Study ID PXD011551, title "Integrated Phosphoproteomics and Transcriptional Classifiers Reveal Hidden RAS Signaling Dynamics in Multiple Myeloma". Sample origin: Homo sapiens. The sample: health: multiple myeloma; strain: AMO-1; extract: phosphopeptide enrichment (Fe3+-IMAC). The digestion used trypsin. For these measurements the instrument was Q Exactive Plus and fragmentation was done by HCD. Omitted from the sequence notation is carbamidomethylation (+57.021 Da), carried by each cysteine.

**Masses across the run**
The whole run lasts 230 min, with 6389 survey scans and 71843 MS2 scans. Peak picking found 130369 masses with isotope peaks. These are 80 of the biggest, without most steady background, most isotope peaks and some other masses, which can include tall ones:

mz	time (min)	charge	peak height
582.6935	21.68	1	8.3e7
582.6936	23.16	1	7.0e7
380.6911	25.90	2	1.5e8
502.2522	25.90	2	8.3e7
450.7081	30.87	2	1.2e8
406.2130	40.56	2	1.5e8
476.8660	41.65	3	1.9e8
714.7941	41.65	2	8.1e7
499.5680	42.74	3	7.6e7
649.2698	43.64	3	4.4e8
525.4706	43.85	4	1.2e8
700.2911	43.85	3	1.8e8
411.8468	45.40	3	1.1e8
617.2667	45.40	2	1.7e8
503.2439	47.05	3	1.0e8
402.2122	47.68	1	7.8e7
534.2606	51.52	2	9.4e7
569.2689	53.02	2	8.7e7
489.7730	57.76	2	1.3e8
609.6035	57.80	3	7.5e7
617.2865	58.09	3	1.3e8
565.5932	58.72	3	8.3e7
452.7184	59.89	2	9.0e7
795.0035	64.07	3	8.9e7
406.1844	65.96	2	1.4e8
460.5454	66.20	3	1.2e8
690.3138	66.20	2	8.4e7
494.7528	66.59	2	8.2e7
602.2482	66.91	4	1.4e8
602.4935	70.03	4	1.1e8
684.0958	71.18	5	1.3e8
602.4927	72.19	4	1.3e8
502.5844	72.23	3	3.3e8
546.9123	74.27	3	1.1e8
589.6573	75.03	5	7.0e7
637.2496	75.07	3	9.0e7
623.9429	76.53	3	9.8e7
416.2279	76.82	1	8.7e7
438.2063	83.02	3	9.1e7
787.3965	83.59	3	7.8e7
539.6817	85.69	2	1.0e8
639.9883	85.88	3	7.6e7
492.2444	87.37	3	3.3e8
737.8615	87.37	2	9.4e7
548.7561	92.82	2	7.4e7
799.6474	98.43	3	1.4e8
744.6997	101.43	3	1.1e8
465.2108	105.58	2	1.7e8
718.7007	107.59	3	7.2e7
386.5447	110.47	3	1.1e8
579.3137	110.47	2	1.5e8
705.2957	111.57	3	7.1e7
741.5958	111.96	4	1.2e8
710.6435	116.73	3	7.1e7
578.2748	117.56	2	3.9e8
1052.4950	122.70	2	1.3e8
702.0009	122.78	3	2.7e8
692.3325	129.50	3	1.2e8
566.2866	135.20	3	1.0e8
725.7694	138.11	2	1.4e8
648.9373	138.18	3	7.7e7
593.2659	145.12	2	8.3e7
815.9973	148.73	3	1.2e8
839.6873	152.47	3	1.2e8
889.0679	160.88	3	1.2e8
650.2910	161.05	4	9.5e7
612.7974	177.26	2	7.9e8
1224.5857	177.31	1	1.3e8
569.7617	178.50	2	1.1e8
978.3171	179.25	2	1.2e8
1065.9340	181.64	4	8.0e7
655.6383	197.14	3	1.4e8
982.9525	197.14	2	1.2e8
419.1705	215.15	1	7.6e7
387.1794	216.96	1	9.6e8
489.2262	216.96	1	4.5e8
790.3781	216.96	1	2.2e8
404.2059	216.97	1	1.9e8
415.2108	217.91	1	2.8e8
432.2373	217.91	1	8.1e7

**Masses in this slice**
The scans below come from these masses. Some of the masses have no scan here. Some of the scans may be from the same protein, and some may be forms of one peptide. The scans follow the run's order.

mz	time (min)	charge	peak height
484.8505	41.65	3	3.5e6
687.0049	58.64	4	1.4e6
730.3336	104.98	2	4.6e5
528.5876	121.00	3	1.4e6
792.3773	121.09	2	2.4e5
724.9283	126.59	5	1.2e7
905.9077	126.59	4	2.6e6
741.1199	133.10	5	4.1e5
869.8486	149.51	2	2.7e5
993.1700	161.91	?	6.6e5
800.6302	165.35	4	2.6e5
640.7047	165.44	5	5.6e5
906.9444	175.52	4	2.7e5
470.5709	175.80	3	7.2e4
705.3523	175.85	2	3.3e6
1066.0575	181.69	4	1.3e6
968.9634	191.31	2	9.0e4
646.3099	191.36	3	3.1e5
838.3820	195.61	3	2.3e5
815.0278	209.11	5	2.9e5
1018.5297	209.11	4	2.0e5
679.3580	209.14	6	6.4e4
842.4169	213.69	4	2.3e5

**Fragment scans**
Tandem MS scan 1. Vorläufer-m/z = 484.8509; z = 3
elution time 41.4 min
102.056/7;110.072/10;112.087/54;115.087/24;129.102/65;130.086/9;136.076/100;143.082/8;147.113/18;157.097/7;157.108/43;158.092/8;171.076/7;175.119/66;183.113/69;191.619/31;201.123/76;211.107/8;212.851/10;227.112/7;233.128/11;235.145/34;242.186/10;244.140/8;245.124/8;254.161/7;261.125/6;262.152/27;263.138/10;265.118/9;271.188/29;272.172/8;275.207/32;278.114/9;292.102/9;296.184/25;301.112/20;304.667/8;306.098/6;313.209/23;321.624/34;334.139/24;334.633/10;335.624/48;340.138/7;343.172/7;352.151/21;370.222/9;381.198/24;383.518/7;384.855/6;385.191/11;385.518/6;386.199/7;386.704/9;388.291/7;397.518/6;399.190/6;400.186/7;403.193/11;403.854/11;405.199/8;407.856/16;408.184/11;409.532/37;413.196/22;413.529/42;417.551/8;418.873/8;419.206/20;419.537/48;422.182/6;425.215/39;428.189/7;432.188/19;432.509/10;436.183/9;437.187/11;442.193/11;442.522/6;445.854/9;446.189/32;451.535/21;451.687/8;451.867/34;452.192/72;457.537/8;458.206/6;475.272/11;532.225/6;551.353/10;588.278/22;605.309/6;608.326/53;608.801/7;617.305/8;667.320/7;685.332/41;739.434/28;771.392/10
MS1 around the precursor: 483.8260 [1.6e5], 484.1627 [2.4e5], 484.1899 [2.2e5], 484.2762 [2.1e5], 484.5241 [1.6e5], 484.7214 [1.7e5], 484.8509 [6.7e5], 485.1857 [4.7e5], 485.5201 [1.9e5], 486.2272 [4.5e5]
Labelled peaks: none made
Sequence: unknown

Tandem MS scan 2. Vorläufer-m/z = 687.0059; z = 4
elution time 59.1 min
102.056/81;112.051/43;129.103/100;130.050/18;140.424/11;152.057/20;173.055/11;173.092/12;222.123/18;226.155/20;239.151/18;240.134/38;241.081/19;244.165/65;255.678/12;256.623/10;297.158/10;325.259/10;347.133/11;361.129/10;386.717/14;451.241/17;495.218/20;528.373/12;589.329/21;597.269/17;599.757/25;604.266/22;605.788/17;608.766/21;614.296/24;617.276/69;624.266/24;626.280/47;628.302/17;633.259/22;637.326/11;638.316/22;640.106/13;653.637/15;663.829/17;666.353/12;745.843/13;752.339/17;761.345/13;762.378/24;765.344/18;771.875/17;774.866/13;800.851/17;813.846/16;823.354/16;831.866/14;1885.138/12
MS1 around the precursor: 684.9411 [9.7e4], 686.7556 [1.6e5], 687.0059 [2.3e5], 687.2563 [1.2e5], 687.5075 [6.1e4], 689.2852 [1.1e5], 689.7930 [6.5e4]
Labelled peaks: none made
Sequence: none found

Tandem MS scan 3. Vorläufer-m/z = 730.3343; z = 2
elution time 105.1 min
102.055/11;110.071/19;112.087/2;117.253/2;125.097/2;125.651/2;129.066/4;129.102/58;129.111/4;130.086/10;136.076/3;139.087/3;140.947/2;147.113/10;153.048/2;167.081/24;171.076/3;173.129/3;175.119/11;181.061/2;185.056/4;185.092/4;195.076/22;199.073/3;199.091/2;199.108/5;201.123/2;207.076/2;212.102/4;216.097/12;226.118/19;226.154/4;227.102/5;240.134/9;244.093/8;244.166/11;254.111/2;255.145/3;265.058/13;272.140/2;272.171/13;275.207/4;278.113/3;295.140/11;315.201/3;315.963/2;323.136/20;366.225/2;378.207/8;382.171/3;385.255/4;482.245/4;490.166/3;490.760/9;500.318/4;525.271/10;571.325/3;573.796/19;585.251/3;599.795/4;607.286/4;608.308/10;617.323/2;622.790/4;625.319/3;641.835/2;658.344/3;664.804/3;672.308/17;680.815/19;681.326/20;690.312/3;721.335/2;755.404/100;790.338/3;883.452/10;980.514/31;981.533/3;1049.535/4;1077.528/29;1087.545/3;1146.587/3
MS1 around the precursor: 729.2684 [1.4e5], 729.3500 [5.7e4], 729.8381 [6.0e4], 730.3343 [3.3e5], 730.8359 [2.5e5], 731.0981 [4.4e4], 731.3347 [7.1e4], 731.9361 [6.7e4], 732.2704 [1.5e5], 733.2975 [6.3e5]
Labelled peaks:
| m/z | ion |
|---|---|
| 755.404 | y7 |
| 980.514 | y9 |
| 573.796 | y11-H3PO4²⁺ |
| 272.171 | y2 |
| 216.097 | b3 |
| 175.119 | y1 |
| 295.140 | b4-H2O |
| 102.055 | imm E |
| 883.452 | y8 |
| 525.271 | y10-H3PO4²⁺ |
| 490.760 | y9²⁺ |
| 378.207 | y7²⁺ |
| 1049.535 | y10-H3PO4 |
| 385.255 | y3 |
| 622.790 | y11²⁺ |
| 607.286 | b7-H3PO4 |
| 129.066 | b2 |
| 482.245 | y9-NH3²⁺ |
| 1146.587 | y11-H3PO4 |
| 571.325 | y5 |
| 382.171 | b5-H3PO4 |
| 658.344 | y6 |
| 490.166 | PS[+79.9663]PQ internal |
| 255.145 | y2-NH3 |
| 617.323 | y12-H3PO4²⁺ |
| 721.335 | precursor-H2O²⁺ |
| 112.087 | imm R-NH3 |
Sequence: AGSPS[+79.9663]PQPSGELPR
Chance of being right: 0.99
Protein: Rho GTPase-activating protein 45 (ARHGAP45, Q92619)

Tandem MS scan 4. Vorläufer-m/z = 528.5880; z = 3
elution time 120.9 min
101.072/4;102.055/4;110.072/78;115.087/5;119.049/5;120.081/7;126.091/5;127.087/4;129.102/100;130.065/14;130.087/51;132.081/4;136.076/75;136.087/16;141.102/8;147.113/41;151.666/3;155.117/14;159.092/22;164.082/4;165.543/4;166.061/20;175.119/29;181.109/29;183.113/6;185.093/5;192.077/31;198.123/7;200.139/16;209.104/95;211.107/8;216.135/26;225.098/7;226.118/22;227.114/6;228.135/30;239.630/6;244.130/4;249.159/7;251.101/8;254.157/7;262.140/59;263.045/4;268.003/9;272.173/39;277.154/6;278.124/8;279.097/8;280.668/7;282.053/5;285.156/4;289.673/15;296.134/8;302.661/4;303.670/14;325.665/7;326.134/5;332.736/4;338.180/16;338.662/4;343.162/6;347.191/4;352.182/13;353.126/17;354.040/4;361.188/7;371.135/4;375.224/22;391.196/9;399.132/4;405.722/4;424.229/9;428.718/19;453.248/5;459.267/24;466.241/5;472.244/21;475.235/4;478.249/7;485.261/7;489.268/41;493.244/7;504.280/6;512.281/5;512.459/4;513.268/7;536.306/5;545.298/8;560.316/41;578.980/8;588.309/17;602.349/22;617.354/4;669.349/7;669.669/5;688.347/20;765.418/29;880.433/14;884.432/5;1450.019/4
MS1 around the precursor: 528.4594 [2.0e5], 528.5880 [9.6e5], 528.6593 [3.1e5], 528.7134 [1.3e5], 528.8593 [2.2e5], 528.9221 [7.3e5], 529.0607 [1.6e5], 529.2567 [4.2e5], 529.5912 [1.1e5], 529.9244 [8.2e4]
Labelled peaks:
| m/z | ion |
|---|---|
| 129.102 | y1-H2O |
| 209.104 | b2 |
| 110.072 | imm H |
| 136.076 | imm Y |
| 262.140 | y2 |
| 130.087 | y1-NH3 |
| 489.268 | y4 |
| 147.113 | y1 |
| 228.135 | LN internal |
| 765.418 | y6 |
| 181.109 | a2 |
| 216.135 | SK internal |
| 602.349 | y5 |
| 375.224 | y3 |
| 472.244 | y4-NH3 |
| 200.139 | LN-CO internal |
| 880.433 | y7 |
| 303.670 | b6-H3PO4²⁺ |
| 391.196 | YLN internal |
| 424.229 | b4 |
| 251.101 | DY-CO internal |
| 278.124 | b3-H2O |
| 296.134 | b3 |
| 279.097 | DY internal |
| 361.188 | b7-H3PO4²⁺ |
| 225.098 | HS internal |
| 198.123 | SK-H2O internal |
| 249.159 | YL-CO internal |
| 343.162 | NLD internal |
| 504.280 | YLNL internal |
| 277.154 | YL internal |
| 884.432 | b8-H3PO4 |
| 244.130 | y2-H2O |
Sequence: AHSKS[+79.9663]LDYLNLDK
Chance of being right: 0.98
Protein: Macrophage immunometabolism regulator (MACIR, Q96GV9)

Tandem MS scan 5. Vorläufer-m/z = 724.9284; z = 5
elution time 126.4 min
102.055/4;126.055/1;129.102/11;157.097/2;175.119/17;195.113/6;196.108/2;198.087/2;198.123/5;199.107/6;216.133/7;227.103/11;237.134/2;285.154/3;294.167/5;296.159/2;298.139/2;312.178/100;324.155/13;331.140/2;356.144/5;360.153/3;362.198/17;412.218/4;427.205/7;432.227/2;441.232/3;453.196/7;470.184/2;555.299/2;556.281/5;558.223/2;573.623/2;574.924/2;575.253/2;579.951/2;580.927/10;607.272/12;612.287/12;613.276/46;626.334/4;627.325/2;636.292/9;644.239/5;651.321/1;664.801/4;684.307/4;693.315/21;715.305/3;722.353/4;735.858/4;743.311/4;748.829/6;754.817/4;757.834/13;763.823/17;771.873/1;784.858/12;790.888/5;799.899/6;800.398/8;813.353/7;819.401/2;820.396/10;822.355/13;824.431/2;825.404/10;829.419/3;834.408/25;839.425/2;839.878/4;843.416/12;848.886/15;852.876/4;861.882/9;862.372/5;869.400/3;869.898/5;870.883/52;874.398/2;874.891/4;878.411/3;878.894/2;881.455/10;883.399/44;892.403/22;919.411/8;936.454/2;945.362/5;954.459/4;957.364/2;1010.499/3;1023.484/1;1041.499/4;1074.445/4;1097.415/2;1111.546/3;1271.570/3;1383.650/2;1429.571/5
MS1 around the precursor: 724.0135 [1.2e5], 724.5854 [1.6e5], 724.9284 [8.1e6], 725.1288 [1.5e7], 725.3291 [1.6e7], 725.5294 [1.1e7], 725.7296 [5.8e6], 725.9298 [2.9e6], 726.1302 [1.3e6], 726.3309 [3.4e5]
Labelled peaks:
| m/z | ion |
|---|---|
| 312.178 | y2 |
| 870.883 | y16²⁺ |
| 613.276 | y17³⁺ |
| 883.399 | b17-H2O²⁺ |
| 892.403 | b17²⁺ |
| 693.315 | y13²⁺ |
| 175.119 | y1 |
| 362.198 | y6²⁺ |
| 848.886 | b16²⁺ |
| 822.355 | y15²⁺ |
| 757.834 | y14²⁺ |
| 324.155 | PPE internal |
| 784.858 | b14²⁺ |
| 843.416 | b17-H3PO4²⁺ |
| 227.103 | PE internal |
| 881.455 | y8 |
| 580.927 | y16³⁺ |
| 861.882 | y16-H2O²⁺ |
| 636.292 | b11²⁺ |
| 800.398 | b16-H3PO4²⁺ isotope |
| 919.411 | y17²⁺ |
| 216.133 | b2 |
| 813.353 | y15-H2O²⁺ |
| 427.205 | y3 |
| 453.196 | PPEE internal |
| 195.113 | PP internal |
| 199.107 | b2-NH3 |
| 748.829 | y14-H2O²⁺ |
| 799.899 | b16-H3PO4²⁺ |
| 945.362 | b8 |
| 556.281 | y10²⁺ |
| 644.239 | b5 |
| 294.167 | y2-H2O |
| 198.123 | b2-H2O |
| 862.372 | y16-NH3²⁺ |
| 356.144 | PEE internal |
| 102.055 | imm E |
| 743.311 | b6 |
| 839.878 | b16-H2O²⁺ |
| 412.218 | PAKD internal |
| 664.801 | y12²⁺ |
| 684.307 | y13-H2O²⁺ |
| 626.334 | y5 |
| 441.232 | y8²⁺ |
| 1271.570 | b11 |
| 1010.499 | y9 |
| 1111.546 | y10 |
| 285.154 | b3-H3PO4 |
| 298.139 | PEA internal |
| 555.299 | y4 |
| 824.431 | y7 |
| 470.184 | PEEGG internal |
| 432.227 | b4-H3PO4 |
Sequence: KSS[+79.9663]FNVSDVARPEAAGSPPEEGGCTEGTPAKDHR
Chance of being right: 0.90
Alternatives: KS[+79.9663]SFNVSDVARPEAAGSPPEEGGCTEGTPAKDHR (0.05)
The doubt is over which residue is modified.
Protein: Rho GTPase-activating protein 45 (ARHGAP45, Q92619)

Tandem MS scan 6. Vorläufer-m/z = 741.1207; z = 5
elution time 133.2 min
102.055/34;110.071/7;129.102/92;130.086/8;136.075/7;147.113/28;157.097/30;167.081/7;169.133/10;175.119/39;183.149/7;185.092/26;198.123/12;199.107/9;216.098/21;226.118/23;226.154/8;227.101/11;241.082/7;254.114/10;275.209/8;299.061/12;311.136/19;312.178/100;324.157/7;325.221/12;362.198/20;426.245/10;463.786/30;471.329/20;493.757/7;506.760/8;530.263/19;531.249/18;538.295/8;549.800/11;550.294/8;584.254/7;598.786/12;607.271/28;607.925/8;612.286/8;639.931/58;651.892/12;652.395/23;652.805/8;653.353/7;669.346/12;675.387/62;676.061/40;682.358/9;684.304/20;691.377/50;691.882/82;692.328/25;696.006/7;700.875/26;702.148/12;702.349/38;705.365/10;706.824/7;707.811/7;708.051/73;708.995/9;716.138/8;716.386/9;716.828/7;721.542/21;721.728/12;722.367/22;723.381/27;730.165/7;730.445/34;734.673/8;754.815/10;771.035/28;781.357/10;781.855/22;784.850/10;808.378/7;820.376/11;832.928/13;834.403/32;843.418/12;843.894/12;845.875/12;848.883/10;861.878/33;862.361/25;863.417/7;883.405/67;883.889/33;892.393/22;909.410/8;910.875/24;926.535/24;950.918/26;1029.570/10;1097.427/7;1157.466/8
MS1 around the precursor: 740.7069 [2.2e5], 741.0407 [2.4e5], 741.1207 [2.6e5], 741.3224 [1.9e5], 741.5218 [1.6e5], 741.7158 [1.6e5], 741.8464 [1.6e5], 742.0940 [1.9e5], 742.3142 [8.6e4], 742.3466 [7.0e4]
Labelled peaks:
| m/z | ion |
|---|---|
| 312.178 | y2 |
| 883.405 | b17-H2O²⁺ |
| 639.931 | y17³⁺ |
| 175.119 | y1 |
| 102.055 | imm E |
| 861.878 | y16-H3PO4²⁺ |
| 883.889 | b17-NH3²⁺ |
| 723.381 | y6 |
| 910.875 | y16²⁺ |
| 892.393 | b17²⁺ |
| 216.098 | AGS internal |
| 684.304 | y13-H3PO4²⁺ |
| 362.198 | y6²⁺ |
| 198.123 | b2-H2O |
| 843.418 | b17-H3PO4²⁺ |
| 820.376 | b15²⁺ |
| 848.883 | b16²⁺ |
| 784.850 | b14²⁺ |
| 199.107 | b2-NH3 |
| 324.157 | PPE internal |
| 110.071 | imm H |
Sequence: KSSFNVS[+79.9663]DVARPEAAGSPPEEGGCTEGT[+79.9663]PAKDHR at M+1
Chance of being right: 0.30
Alternatives: KSS[+79.9663]FNVSDVARPEAAGSPPEEGGCTEGT[+79.9663]PAKDHR at M+1 (0.20); KSSFNVS[+79.9663]DVARPEAAGSPPEEGGCT[+79.9663]EGTPAKDHR at M+1 (0.15); KS[+79.9663]SFNVSDVARPEAAGSPPEEGGCTEGT[+79.9663]PAKDHR at M+1 (0.10)
The doubt is over which residue is modified.
Protein: Rho GTPase-activating protein 45 (ARHGAP45, Q92619), if the peptide is right

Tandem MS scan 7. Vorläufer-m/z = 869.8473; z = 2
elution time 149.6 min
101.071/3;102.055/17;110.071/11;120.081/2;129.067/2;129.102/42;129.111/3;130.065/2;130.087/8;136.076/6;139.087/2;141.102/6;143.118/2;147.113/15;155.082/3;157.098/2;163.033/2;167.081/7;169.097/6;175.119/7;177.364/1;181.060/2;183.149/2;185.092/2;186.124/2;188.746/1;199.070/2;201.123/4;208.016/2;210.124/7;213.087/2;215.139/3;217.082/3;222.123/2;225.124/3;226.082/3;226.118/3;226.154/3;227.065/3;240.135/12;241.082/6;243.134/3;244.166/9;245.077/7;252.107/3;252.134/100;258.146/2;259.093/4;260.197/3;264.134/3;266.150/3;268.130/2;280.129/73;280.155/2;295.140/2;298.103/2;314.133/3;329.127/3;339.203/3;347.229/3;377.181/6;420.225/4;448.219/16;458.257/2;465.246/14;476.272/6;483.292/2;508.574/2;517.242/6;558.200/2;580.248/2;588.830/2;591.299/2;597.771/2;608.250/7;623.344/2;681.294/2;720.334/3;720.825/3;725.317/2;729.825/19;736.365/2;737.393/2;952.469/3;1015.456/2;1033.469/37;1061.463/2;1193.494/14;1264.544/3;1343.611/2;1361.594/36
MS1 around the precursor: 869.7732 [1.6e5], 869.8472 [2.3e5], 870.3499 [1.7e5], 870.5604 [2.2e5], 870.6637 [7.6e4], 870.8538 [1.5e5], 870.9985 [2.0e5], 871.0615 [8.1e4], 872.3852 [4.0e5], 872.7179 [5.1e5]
Labelled peaks:
| m/z | ion |
|---|---|
| 280.129 | b3-H3PO4 |
| 129.102 | y1-H2O |
| 1033.469 | y9 |
| 1361.594 | y12 |
| 729.825 | y13²⁺ |
| 102.055 | imm E |
| 448.219 | b5-H3PO4 |
| 147.113 | y1 |
| 1193.494 | y10 |
| 130.087 | y1-NH3 |
| 167.081 | PS-H2O internal |
| 608.250 | b6-H3PO4 |
| 245.077 | ED internal |
| 241.082 | EE-H2O internal |
| 476.272 | y4 |
| 169.097 | PA internal |
| 517.242 | y9²⁺ |
| 141.102 | PA-CO internal |
| 377.181 | b4-H3PO4 |
| 201.123 | SL internal |
| 259.093 | EE internal |
| 347.229 | y3 |
| 260.197 | y2 |
| 329.127 | PAC internal |
| 1264.544 | y11 |
| 266.150 | PPA internal |
| 720.334 | y6 |
| 217.082 | SE internal |
| 720.825 | y13-H2O²⁺ |
| 227.065 | ED-H2O internal |
| 314.133 | PSE internal |
| 1015.456 | y9-H2O |
| 591.299 | y5 |
| 458.257 | y4-H2O |
| 185.092 | PS internal |
| 199.070 | SE-H2O internal |
| 681.294 | y12²⁺ |
| 157.098 | PS-CO internal |
Sequence: [+42.0106]-AS[+79.9663]PPACPSEEDESLK
Chance of being right: 0.99
Protein: cAMP-dependent protein kinase type I-beta regulatory subunit (PRKAR1B, P31321)

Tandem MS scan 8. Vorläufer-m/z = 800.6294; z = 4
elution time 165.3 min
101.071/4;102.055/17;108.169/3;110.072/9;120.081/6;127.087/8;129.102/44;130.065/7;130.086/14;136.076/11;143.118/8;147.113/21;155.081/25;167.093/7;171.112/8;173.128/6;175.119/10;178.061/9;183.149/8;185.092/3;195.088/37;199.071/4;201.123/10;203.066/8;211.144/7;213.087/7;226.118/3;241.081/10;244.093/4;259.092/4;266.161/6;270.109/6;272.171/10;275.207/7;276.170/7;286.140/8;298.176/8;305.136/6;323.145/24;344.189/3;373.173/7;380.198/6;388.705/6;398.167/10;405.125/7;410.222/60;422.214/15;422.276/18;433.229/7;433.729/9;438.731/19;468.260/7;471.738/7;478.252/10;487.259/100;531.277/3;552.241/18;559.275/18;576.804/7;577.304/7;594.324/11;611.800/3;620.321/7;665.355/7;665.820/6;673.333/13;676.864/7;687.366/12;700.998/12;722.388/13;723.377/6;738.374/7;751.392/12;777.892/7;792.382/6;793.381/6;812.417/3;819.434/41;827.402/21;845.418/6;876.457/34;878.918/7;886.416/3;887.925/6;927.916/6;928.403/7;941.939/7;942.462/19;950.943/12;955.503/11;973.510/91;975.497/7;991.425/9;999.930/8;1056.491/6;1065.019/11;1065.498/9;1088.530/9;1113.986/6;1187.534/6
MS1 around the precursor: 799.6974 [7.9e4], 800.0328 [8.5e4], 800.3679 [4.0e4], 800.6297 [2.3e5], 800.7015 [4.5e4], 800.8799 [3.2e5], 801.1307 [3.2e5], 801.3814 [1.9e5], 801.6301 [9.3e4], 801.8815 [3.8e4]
Labelled peaks:
| m/z | ion |
|---|---|
| 487.259 | y10²⁺ |
| 973.510 | y10 |
| 410.222 | y8²⁺ |
| 129.102 | y1-H2O |
| 819.434 | y8 |
| 195.088 | b2 |
| 876.457 | y9 |
| 155.081 | PG internal |
| 323.145 | b3 |
| 147.113 | y1 |
| 438.731 | y9²⁺ |
| 942.462 | b8-H3PO4 |
| 559.275 | b5 |
| 422.276 | y3 |
| 422.214 | b4 |
| 130.086 | y1-NH3 |
| 722.388 | y7 |
| 673.333 | y14²⁺ |
| 687.366 | b6 |
| 950.943 | b18-H3PO4²⁺ |
| 594.324 | y5 |
| 955.503 | y10-H2O |
| 1065.019 | b20-H3PO4²⁺ |
| 398.167 | PGAGD internal |
| 201.123 | LS internal |
| 478.252 | y10-H2O²⁺ |
| 110.072 | imm H |
| 1088.530 | y11 |
| 991.425 | b18-NH3²⁺ |
| 171.112 | GL internal |
| 127.087 | PG-CO internal |
| 203.066 | SD internal |
| 298.176 | PLS internal |
| 143.118 | GL-CO internal |
| 999.930 | b18²⁺ |
| 286.140 | GLD internal |
| 183.149 | PL-CO internal |
| 620.321 | b11-H3PO4²⁺ |
| 577.304 | y5-NH3 |
| 167.093 | a2 |
| 405.125 | SDSD internal |
| 276.170 | FK internal |
| 576.804 | b10-H3PO4²⁺ |
| 373.173 | DSGL internal |
| 471.738 | b8-H3PO4²⁺ |
| 878.918 | b16-H3PO4²⁺ |
| 676.864 | b12-H3PO4²⁺ |
| 213.087 | DP internal |
| 275.207 | y2 |
| 665.355 | y6 |
| 211.144 | PL internal |
| 777.892 | b14-H3PO4²⁺ |
| 1113.986 | b20²⁺ |
| 927.916 | b16²⁺ |
| 1056.491 | b19²⁺ |
| 120.081 | imm F |
| 305.136 | b3-H2O |
| 173.128 | LS-CO internal |
| 266.161 | HK internal |
| 270.109 | DPG internal |
| 244.093 | AGD internal |
| 101.071 | imm Q |
| 531.277 | a5 |
| 344.189 | b6²⁺ |
| 185.092 | DP-CO internal |
| 226.118 | PGA internal |
Sequence: GHQVHKS[+79.9663]WPLSISDSDSGLDPGPGAGDFKK
Chance of being right: 0.98
Protein: Rho GTPase-activating protein 45 (ARHGAP45, Q92619)

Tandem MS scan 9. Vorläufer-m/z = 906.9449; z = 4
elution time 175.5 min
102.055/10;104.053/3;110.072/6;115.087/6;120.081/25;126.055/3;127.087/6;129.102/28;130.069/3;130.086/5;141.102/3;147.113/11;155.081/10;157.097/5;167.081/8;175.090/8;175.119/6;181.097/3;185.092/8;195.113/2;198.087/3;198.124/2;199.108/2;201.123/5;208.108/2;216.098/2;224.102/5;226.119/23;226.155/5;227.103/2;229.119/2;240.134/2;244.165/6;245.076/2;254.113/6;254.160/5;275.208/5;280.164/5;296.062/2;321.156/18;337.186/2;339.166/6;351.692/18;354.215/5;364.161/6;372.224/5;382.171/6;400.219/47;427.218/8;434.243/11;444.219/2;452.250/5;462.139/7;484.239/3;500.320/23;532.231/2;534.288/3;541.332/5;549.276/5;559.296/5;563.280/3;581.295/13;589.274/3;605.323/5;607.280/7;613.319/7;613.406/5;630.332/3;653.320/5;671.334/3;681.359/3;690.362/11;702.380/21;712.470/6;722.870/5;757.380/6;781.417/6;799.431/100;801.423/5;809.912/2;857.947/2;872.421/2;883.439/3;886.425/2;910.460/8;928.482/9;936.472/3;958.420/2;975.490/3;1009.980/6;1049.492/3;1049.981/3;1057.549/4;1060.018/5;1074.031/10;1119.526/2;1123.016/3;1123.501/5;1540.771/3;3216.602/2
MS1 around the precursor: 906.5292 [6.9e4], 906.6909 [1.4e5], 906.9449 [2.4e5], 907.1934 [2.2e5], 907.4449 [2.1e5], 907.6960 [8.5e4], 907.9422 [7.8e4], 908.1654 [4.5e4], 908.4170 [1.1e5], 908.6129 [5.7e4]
Labelled peaks:
| m/z | ion |
|---|---|
| 799.431 | y9 |
| 400.219 | y9²⁺ |
| 129.102 | y1-H2O |
| 120.081 | imm F |
| 226.119 | PQ internal |
| 702.380 | y8 |
| 351.692 | y8²⁺ |
| 581.295 | PSGELP internal |
| 147.113 | y1 |
| 690.362 | y15²⁺ |
| 102.055 | imm E |
| 155.081 | PG internal |
| 1074.031 | b22-H3PO4²⁺ |
| 928.482 | y10 |
| 167.081 | SP-H2O internal |
| 910.460 | y10-H2O |
| 427.218 | PSLE internal |
| 185.092 | SP internal |
| 462.139 | b5-H2O |
| 607.280 | b7-H3PO4 |
| 613.319 | y13²⁺ |
| 339.166 | PGPS internal |
| 781.417 | y9-H2O |
| 382.171 | b5-H3PO4 |
| 127.087 | PG-CO internal |
| 372.224 | y4-H2O |
| 254.160 | PR internal |
| 157.097 | GV internal |
| 605.323 | y7 |
| 452.250 | PGPSL internal |
| 130.086 | y1-NH3 |
| 201.123 | SL internal |
| 198.087 | b3-H2O |
| 1049.492 | b21²⁺ |
| 534.288 | y6 |
| 1123.016 | b22²⁺ |
| 484.239 | PSGEL internal |
| 681.359 | y15-H2O²⁺ |
| 198.124 | PQ-CO internal |
| 227.103 | EP internal |
| 216.098 | b3 |
| 195.113 | PP internal |
| 199.108 | EP-CO internal |
Sequence: AGSPS[+79.9663]PQPSGELPRKDGADAVFPGPSLEPPAGSSGVK at M+1
Chance of being right: 0.55
Alternatives: AGS[+79.9663]PSPQPSGELPRKDGADAVFPGPSLEPPAGSSGVK at M+1 (0.35)
The doubt is over which residue is modified.
Protein: Rho GTPase-activating protein 45 (ARHGAP45, Q92619)

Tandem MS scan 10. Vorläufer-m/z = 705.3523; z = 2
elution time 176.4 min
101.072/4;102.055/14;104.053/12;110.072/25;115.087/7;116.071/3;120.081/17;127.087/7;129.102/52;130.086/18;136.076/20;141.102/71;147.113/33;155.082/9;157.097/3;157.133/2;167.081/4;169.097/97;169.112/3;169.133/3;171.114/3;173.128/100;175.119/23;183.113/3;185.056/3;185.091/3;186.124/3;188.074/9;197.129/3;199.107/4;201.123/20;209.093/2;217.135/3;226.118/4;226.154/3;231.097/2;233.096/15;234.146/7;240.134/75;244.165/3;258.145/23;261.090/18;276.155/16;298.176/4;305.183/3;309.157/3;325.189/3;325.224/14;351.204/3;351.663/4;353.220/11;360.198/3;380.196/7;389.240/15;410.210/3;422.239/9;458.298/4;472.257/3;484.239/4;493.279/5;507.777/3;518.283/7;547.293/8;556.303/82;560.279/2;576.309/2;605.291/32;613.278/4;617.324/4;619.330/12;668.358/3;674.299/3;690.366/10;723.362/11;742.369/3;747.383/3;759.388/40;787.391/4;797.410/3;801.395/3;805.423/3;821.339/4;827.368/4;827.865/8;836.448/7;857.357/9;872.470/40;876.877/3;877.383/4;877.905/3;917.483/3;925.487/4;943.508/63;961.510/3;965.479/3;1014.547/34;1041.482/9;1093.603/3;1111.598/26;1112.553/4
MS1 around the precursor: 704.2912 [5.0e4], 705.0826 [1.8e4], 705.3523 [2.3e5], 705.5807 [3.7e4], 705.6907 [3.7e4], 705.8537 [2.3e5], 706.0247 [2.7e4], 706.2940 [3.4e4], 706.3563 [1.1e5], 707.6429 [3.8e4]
Labelled peaks:
| m/z | ion |
|---|---|
| 173.128 | a2 |
| 169.097 | PA internal |
| 556.303 | y11-H3PO4²⁺ |
| 240.134 | PAA internal |
| 141.102 | PA-CO internal |
| 943.508 | y9-H3PO4 |
| 129.102 | y1-H2O |
| 872.470 | y8-H3PO4 |
| 759.388 | y7-H3PO4 |
| 1014.547 | y10-H3PO4 |
| 147.113 | y1 |
| 605.291 | y11²⁺ |
| 1111.598 | y11-H3PO4 |
| 258.145 | y2-H2O |
| 201.123 | b2 |
| 130.086 | y1-NH3 |
| 276.155 | y2 |
| 389.240 | y3 |
| 102.055 | imm E |
| 619.330 | y5 |
| 353.220 | LPAA internal |
| 690.366 | y6 |
| 422.239 | b5-H2O |
| 857.357 | y7 |
| 1041.482 | y9 |
| 380.196 | y7-H3PO4²⁺ |
| 518.283 | y4 |
| 298.176 | b3 |
| 351.204 | b4-H2O |
| 183.113 | b2-H2O |
| 507.777 | y10-H3PO4²⁺ |
| 472.257 | y9-H3PO4²⁺ |
| 231.097 | TE internal |
Sequence: SLPAALS[+79.9663]ATEIEK
Chance of being right: 0.99
Protein: Tumor necrosis factor receptor superfamily member 17 (TNFRSF17, Q02223)

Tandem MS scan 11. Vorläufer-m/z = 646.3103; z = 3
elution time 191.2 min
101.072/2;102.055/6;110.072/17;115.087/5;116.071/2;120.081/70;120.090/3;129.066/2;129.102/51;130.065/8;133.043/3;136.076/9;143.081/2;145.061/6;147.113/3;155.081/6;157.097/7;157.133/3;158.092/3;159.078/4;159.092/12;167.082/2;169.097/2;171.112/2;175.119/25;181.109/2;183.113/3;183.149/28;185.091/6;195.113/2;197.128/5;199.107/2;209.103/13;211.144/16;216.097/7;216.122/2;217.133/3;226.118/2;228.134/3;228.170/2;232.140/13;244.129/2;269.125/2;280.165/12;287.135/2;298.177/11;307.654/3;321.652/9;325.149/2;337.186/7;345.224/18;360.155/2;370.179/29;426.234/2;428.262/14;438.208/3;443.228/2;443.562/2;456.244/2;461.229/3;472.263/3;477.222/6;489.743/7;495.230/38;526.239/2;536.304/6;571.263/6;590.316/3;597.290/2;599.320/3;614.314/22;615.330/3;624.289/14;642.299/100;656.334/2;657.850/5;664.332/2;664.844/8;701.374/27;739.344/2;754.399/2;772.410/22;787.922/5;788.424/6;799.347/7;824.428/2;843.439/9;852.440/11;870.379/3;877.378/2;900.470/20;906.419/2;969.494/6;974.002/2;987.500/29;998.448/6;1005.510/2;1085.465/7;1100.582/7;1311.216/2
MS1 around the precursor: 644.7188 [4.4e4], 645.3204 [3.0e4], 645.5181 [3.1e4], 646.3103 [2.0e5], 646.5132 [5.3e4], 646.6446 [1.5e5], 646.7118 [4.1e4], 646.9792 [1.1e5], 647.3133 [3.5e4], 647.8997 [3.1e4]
Labelled peaks:
| m/z | ion |
|---|---|
| 642.299 | b7 |
| 120.081 | imm F |
| 495.230 | b6 |
| 987.500 | y10-H3PO4 |
| 370.179 | b8²⁺ |
| 183.149 | PL-CO internal |
| 701.374 | y6-H3PO4 |
| 175.119 | y1 |
| 772.410 | y7-H3PO4 |
| 900.470 | y9-H3PO4 |
| 345.224 | y3 |
| 110.072 | imm H |
| 211.144 | PL internal |
| 624.289 | b7-H2O |
| 428.262 | y4-H3PO4 |
| 232.140 | y2 |
| 209.103 | b2 |
| 280.165 | PLS-H2O internal |
| 159.092 | imm W |
| 298.177 | PLS internal |
| 852.440 | b9 |
| 321.652 | b7²⁺ |
| 843.439 | y8-H3PO4 |
| 1085.465 | y10 |
| 216.097 | SGA internal |
| 489.743 | b11-H2O²⁺ |
| 1100.582 | y11-H3PO4 |
| 799.347 | y6 |
| 145.061 | SG internal |
| 477.222 | b6-H2O |
| 998.448 | y9 |
| 115.087 | AA-CO internal |
| 159.078 | AS internal |
| 599.320 | y12-H3PO4²⁺ |
| 158.092 | y1-NH3 |
| 438.208 | b5 |
| 870.379 | y7 |
| 461.229 | b10-H2O²⁺ |
| 101.072 | AG-CO internal |
| 426.234 | PLSGA internal |
| 171.112 | LG internal |
| 181.109 | a2 |
| 129.066 | AG internal |
| 287.135 | SAAG internal |
| 739.344 | b8 |
| 526.239 | y4 |
| 143.081 | AA internal |
Sequence: HASAAGFPLSGAASWT[+79.9663]LGR
Chance of being right: 0.95
Alternatives: HASAAGFPLSGAAS[+79.9663]WTLGR (0.05)
The doubt is over which residue is modified.
Protein: Rho GTPase-activating protein 45 (ARHGAP45, Q92619)

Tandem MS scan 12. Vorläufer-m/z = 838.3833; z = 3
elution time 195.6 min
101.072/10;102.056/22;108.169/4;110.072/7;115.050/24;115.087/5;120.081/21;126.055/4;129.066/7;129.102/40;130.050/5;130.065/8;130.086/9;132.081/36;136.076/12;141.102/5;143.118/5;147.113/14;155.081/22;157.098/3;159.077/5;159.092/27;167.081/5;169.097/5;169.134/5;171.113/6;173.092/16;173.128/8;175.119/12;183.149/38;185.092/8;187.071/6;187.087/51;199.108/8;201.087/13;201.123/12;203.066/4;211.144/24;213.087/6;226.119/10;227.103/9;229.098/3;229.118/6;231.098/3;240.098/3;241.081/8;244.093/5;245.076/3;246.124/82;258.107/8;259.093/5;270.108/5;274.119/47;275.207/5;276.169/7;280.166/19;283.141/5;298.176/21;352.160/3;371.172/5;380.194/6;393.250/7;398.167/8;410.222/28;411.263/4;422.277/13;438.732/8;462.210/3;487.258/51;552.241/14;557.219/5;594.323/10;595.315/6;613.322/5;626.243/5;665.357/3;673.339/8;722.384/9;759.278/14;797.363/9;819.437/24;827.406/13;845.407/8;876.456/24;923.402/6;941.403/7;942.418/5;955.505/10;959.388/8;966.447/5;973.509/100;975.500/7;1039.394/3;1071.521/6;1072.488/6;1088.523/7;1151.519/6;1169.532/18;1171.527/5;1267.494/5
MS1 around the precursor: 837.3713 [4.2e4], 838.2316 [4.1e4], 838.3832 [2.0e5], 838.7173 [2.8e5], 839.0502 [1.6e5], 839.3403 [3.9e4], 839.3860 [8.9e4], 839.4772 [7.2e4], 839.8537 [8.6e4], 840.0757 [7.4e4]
Compared with scan 8, this peptide measures about 686.36 Da lighter. Recurring here: that scan's y7, y8, y8²⁺, y9, y9²⁺, y10, y10²⁺ and y14²⁺.
Labelled peaks:
| m/z | ion |
|---|---|
| 973.509 | y10 |
| 246.124 | a2 |
| 487.258 | y10²⁺ |
| 274.119 | b2 |
| 129.102 | y1-H2O |
| 183.149 | PL-CO internal |
| 410.222 | y8²⁺ |
| 159.092 | imm W |
| 211.144 | PL internal |
| 819.437 | y8 |
| 876.456 | y9 |
| 155.081 | PG internal |
| 120.081 | imm F |
| 147.113 | y1 |
| 422.277 | y3 |
| 201.123 | IS internal |
| 226.119 | PGA internal |
| 955.505 | y10-H2O |
| 101.072 | GA-CO internal |
| 594.323 | y5 |
| 722.384 | y7 |
| 130.086 | y1-NH3 |
| 673.339 | y14²⁺ |
| 438.732 | y9²⁺ |
| 185.092 | DP-CO internal |
| 398.167 | PGAGD internal |
| 173.128 | IS-CO internal |
| 129.066 | GA internal |
| 276.169 | FK internal |
| 213.087 | DP internal |
| 171.113 | GL internal |
| 1071.521 | y11-NH3 |
| 229.118 | LD internal |
| 380.194 | PGPGA internal |
| 966.447 | y20-H3PO4²⁺ |
| 371.172 | b3 |
| 283.141 | GPGA internal |
| 143.118 | GL-CO internal |
| 270.108 | DPG internal |
| 244.093 | AGD internal |
| 275.207 | y2 |
| 203.066 | SD internal |
| 665.357 | y6 |
Sequence: SWPLS[+79.9663]ISDSDSGLDPGPGAGDFKK
Chance of being right: 0.70
Alternatives: SWPLSIS[+79.9663]DSDSGLDPGPGAGDFKK (0.20); SWPLSISDS[+79.9663]DSGLDPGPGAGDFKK (0.10)
The doubt is over which residue is modified.
Protein: Rho GTPase-activating protein 45 (ARHGAP45, Q92619)

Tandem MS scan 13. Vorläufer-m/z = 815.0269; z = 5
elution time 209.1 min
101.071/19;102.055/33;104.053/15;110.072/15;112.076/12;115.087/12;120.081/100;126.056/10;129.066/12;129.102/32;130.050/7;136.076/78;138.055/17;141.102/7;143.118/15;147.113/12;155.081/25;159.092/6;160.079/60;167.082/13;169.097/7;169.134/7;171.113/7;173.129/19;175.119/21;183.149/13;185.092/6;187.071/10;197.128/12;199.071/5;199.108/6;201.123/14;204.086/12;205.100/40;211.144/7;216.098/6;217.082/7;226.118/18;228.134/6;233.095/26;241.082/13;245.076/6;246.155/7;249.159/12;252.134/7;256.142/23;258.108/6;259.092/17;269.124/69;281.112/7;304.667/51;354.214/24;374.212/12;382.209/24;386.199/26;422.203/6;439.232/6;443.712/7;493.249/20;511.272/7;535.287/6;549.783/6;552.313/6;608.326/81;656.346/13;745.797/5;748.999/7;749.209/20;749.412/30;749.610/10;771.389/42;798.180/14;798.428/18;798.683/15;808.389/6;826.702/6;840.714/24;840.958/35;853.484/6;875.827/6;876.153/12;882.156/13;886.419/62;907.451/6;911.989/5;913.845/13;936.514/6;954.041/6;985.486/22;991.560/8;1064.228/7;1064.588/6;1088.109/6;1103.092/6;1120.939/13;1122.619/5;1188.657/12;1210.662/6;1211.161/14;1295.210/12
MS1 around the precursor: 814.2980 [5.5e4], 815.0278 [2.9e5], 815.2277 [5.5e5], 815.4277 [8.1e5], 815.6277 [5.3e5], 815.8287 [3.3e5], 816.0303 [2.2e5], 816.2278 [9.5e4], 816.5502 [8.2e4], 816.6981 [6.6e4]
Labelled peaks:
| m/z | ion |
|---|---|
| 120.081 | imm F |
| 608.326 | y5 |
| 136.076 | imm Y |
| 269.124 | PGN internal |
| 886.419 | y7 |
| 304.667 | y5²⁺ |
| 771.389 | y6 |
| 205.100 | a2 |
| 102.055 | imm E |
| 233.095 | b2 |
| 386.199 | y6²⁺ |
| 155.081 | PG internal |
| 382.209 | PGNL internal |
| 256.142 | y4²⁺ |
| 985.486 | y8 |
| 175.119 | y1 |
| 493.249 | y8²⁺ |
| 101.071 | imm Q |
| 173.129 | TV-CO internal |
| 143.118 | LG-CO internal |
| 104.053 | imm M |
| 110.072 | imm H |
| 201.123 | TV internal |
| 1211.161 | b23²⁺ isotope |
| 374.212 | y3 |
| 1295.210 | b25-NH3²⁺ |
| 511.272 | y4 |
| 443.712 | y7²⁺ |
| 171.113 | LG internal |
| 246.155 | y2 |
| 439.232 | PGNLG internal |
| 549.783 | y9²⁺ |
| 552.313 | PGNLGI internal |
| 1210.662 | b23²⁺ |
| 199.108 | TP internal |
| 228.134 | NL internal |
Sequence: MTPGNLGIVFGPTLLRPRPTEATVSLS[+79.9663]SLVDYPHQAR
Chance of being right: 0.30
Alternatives: MTPGNLGIVFGPTLLRPRPTEATVSLSS[+79.9663]LVDYPHQAR (0.30); MTPGNLGIVFGPTLLRPRPTEATVS[+79.9663]LSSLVDYPHQAR (0.20)
The doubt is over which residue is modified.
Protein: Rho GTPase-activating protein 45 (ARHGAP45, Q92619)

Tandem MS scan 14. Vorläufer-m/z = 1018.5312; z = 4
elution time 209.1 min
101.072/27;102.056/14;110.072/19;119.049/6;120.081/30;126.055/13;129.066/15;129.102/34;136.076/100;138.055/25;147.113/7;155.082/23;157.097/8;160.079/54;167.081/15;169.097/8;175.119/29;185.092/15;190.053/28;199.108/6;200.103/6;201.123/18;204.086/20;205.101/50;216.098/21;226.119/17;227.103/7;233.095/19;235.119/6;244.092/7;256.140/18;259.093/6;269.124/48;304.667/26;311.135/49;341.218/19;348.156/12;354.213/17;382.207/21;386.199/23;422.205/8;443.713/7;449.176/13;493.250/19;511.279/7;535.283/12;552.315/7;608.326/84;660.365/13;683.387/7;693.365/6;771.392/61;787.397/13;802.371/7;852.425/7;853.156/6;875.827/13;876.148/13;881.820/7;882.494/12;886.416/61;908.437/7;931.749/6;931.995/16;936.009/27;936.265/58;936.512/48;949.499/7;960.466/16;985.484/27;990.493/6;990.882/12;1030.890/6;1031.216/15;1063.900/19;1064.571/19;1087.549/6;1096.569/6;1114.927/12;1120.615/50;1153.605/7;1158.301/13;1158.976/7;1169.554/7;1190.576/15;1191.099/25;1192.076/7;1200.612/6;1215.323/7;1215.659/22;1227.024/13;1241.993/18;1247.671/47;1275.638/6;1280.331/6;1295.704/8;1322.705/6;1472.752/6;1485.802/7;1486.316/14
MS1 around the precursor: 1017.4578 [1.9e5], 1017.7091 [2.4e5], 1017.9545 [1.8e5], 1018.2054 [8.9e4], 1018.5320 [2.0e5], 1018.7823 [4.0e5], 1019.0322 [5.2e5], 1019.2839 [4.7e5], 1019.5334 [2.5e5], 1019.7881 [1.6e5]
Labelled peaks:
| m/z | ion |
|---|---|
| 136.076 | imm Y |
| 608.326 | y5 |
| 771.392 | y6 |
| 886.416 | y7 |
| 205.101 | a2 |
| 269.124 | PGN internal |
| 120.081 | imm F |
| 175.119 | y1 |
| 985.484 | y8 |
| 101.072 | imm Q |
| 304.667 | y5²⁺ |
| 386.199 | y6²⁺ |
| 382.207 | PGNL internal |
| 233.095 | b2 |
| 493.250 | y8²⁺ |
| 110.072 | imm H |
| 256.140 | y4²⁺ |
| 102.056 | imm E |
| 511.279 | y4 |
| 552.315 | PGNLGI internal |
| 1153.605 | y21-H3PO4²⁺ |
| 443.713 | y7²⁺ |
| 1087.549 | b11 |
| 1096.569 | y29³⁺ |
| 693.365 | y12²⁺ |
| 1472.752 | y13 |
| 1280.331 | y35³⁺ |
Sequence: MTPGNLGIVFGPTLLRPRPTEAT[+79.9663]VSLSSLVDYPHQAR
Chance of being right: 0.30
Alternatives: MTPGNLGIVFGPTLLRPRPT[+79.9663]EATVSLSSLVDYPHQAR (0.25); MTPGNLGIVFGPT[+79.9663]LLRPRPTEATVSLSSLVDYPHQAR (0.10); MTPGNLGIVFGPTLLRPRPTEATVS[+79.9663]LSSLVDYPHQAR (0.10)
The doubt is over which residue is modified.
Protein: Rho GTPase-activating protein 45 (ARHGAP45, Q92619), if the peptide is right

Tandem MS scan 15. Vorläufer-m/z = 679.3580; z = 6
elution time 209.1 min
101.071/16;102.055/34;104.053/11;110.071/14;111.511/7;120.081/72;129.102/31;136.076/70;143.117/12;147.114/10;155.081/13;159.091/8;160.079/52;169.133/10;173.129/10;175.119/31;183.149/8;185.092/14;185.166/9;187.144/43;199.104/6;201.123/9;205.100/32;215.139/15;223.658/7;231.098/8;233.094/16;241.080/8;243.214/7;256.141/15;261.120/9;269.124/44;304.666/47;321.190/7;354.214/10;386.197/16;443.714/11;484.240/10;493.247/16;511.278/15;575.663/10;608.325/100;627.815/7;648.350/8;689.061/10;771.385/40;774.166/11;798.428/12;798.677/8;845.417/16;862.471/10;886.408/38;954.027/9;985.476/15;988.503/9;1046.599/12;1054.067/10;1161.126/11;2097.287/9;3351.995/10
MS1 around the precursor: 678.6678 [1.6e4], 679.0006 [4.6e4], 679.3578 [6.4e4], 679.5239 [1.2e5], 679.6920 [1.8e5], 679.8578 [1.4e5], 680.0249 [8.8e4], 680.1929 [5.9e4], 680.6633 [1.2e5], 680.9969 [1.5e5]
Labelled peaks:
| m/z | ion |
|---|---|
| 608.325 | y5 |
| 120.081 | imm F |
| 136.076 | imm Y |
| 304.666 | y5²⁺ |
| 269.124 | PGN internal |
| 187.144 | TL-CO internal |
| 771.385 | y6 |
| 886.408 | y7 |
| 102.055 | imm E |
| 205.100 | a2 |
| 175.119 | y1 |
| 233.094 | b2 |
| 101.071 | imm Q |
| 493.247 | y8²⁺ |
| 386.197 | y6²⁺ |
| 215.139 | TL internal |
| 511.278 | y4 |
| 256.141 | y4²⁺ |
| 985.476 | y8 |
| 110.071 | imm H |
| 155.081 | PG internal |
| 104.053 | imm M |
| 443.714 | y7²⁺ |
| 484.240 | y8-H2O²⁺ |
| 173.129 | TV-CO internal |
| 201.123 | TV internal |
| 231.098 | TE internal |
| 627.815 | y11-H3PO4²⁺ |
Sequence: MTPGNLGIVFGPTLLRPRPTEATVSLS[+79.9663]SLVDYPHQAR
Chance of being right: 0.25
Alternatives: MTPGNLGIVFGPTLLRPRPTEATVSLSS[+79.9663]LVDYPHQAR (0.25)
The doubt is over which residue is modified.
Protein: Rho GTPase-activating protein 45 (ARHGAP45, Q92619), if the peptide is right

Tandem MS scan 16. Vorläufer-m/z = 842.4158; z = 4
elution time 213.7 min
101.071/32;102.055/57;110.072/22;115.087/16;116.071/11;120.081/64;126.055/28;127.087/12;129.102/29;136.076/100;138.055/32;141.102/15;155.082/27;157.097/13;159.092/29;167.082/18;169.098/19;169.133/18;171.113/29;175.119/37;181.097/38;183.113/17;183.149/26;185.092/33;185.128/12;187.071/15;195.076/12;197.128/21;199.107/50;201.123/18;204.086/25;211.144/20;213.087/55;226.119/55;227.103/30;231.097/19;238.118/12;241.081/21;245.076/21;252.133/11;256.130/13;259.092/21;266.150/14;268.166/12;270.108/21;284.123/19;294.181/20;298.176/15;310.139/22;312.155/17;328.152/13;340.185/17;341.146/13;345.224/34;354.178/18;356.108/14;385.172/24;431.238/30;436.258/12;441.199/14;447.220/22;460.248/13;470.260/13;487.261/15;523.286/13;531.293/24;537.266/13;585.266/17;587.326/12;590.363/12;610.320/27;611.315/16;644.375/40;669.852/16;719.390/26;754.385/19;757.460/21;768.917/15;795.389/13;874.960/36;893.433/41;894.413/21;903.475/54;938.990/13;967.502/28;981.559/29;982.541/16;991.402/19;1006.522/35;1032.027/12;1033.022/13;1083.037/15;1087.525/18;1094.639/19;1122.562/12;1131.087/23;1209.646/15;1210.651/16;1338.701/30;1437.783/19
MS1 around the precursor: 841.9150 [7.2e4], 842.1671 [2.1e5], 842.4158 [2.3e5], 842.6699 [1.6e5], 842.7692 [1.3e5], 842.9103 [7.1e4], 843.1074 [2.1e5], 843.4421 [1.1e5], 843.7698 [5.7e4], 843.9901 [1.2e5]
Labelled peaks:
| m/z | ion |
|---|---|
| 102.055 | imm E |
| 226.119 | AGP internal |
| 903.475 | y17²⁺ |
| 893.433 | b10-H3PO4 |
| 644.375 | y6 |
| 175.119 | y1 |
| 874.960 | y16²⁺ |
| 1006.522 | b11-H3PO4 |
| 345.224 | y3 |
| 185.092 | b2 |
| 1338.701 | y12 |
| 981.559 | y9 |
| 967.502 | y19²⁺ |
| 610.320 | b7-H3PO4 |
| 719.390 | y13²⁺ |
| 531.293 | y5 |
| 385.172 | PTEG internal |
| 1131.087 | y22²⁺ |
| 310.139 | PTE-H2O internal |
| 110.072 | imm H |
| 757.460 | y7 |
| 270.108 | GPD internal |
| 991.402 | b10 |
| 1094.639 | y10 |
| 284.123 | PGE internal |
| 1437.783 | y13 |
| 754.385 | y22³⁺ |
| 167.082 | b2-H2O |
| 312.155 | PDV internal |
| 340.185 | ELP internal |
| 669.852 | y12²⁺ |
| 1210.651 | y11 isotope |
| 768.917 | y14²⁺ |
| 1209.646 | y11 |
| 298.176 | b3 |
| 266.150 | y5²⁺ |
| 157.097 | a2 |
| 341.146 | AGPD internal |
| 470.260 | b5 |
| 328.152 | PTE internal |
| 460.248 | y4 |
| 938.990 | y18²⁺ |
| 523.286 | b6-H2O |
| 1122.562 | y22-NH3²⁺ |
| 1032.027 | y20²⁺ |
Sequence: SPLTAAS[+79.9663]PGELPTEGAGPDVVEDISHLLADVAR at M+2
Chance of being right: 0.90
Alternatives: SPLT[+79.9663]AASPGELPTEGAGPDVVEDISHLLADVAR at M+2 (0.05)
The doubt is over which residue is modified.
Protein: Rho GTPase-activating protein 45 (ARHGAP45, Q92619)

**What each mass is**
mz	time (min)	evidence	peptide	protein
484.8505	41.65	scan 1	unknown	-
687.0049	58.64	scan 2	unknown	-
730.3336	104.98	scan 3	AGSPS[+79.9663]PQPSGELPR	ARHGAP45
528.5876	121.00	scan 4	AHSKS[+79.9663]LDYLNLDK	MACIR
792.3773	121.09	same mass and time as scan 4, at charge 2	AHSKS[+79.9663]LDYLNLDK	MACIR
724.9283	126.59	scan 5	KSS[+79.9663]FNVSDVARPEAAGSPPEEGGCTEGTPAKDHR (site uncertain)	ARHGAP45
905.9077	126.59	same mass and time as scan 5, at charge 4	KSS[+79.9663]FNVSDVARPEAAGSPPEEGGCTEGTPAKDHR (site uncertain)	ARHGAP45
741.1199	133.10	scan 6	KSSFNVS[+79.9663]DVARPEAAGSPPEEGGCTEGT[+79.9663]PAKDHR at M+1 (only a guess)	ARHGAP45, if the peptide is right
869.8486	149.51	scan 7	[+42.0106]-AS[+79.9663]PPACPSEEDESLK	PRKAR1B
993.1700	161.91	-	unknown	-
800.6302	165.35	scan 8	GHQVHKS[+79.9663]WPLSISDSDSGLDPGPGAGDFKK	ARHGAP45
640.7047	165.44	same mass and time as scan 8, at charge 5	GHQVHKS[+79.9663]WPLSISDSDSGLDPGPGAGDFKK	ARHGAP45
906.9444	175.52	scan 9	AGSPS[+79.9663]PQPSGELPRKDGADAVFPGPSLEPPAGSSGVK at M+1 (site uncertain)	ARHGAP45
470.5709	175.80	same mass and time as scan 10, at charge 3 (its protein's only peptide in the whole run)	SLPAALS[+79.9663]ATEIEK	TNFRSF17 (rests on one peptide)
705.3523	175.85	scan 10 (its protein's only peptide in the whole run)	SLPAALS[+79.9663]ATEIEK	TNFRSF17 (rests on one peptide)
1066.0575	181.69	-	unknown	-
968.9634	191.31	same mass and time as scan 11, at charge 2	HASAAGFPLSGAASWT[+79.9663]LGR (site uncertain)	ARHGAP45
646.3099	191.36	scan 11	HASAAGFPLSGAASWT[+79.9663]LGR (site uncertain)	ARHGAP45
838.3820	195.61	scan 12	SWPLS[+79.9663]ISDSDSGLDPGPGAGDFKK (site uncertain)	ARHGAP45
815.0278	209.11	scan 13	MTPGNLGIVFGPTLLRPRPTEATVSLS[+79.9663]SLVDYPHQAR (site uncertain)	ARHGAP45
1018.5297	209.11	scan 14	MTPGNLGIVFGPTLLRPRPTEAT[+79.9663]VSLSSLVDYPHQAR (only a guess)	ARHGAP45, if the peptide is right
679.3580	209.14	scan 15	MTPGNLGIVFGPTLLRPRPTEATVSLS[+79.9663]SLVDYPHQAR (only a guess)	ARHGAP45, if the peptide is right
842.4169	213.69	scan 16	SPLTAAS[+79.9663]PGELPTEGAGPDVVEDISHLLADVAR at M+2 (site uncertain)	ARHGAP45

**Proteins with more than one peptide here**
- Scans 3, 5, 8, 9, 11, 12, 13 and 16: 8 peptides of Rho GTPase-activating protein 45 (ARHGAP45, Q92619). These scans cover residues 21-57, 71-89, 93-125, 576-609, 613-642 and 925-961 of its 1136 residues. Scans 6, 14 and 15 may belong here too.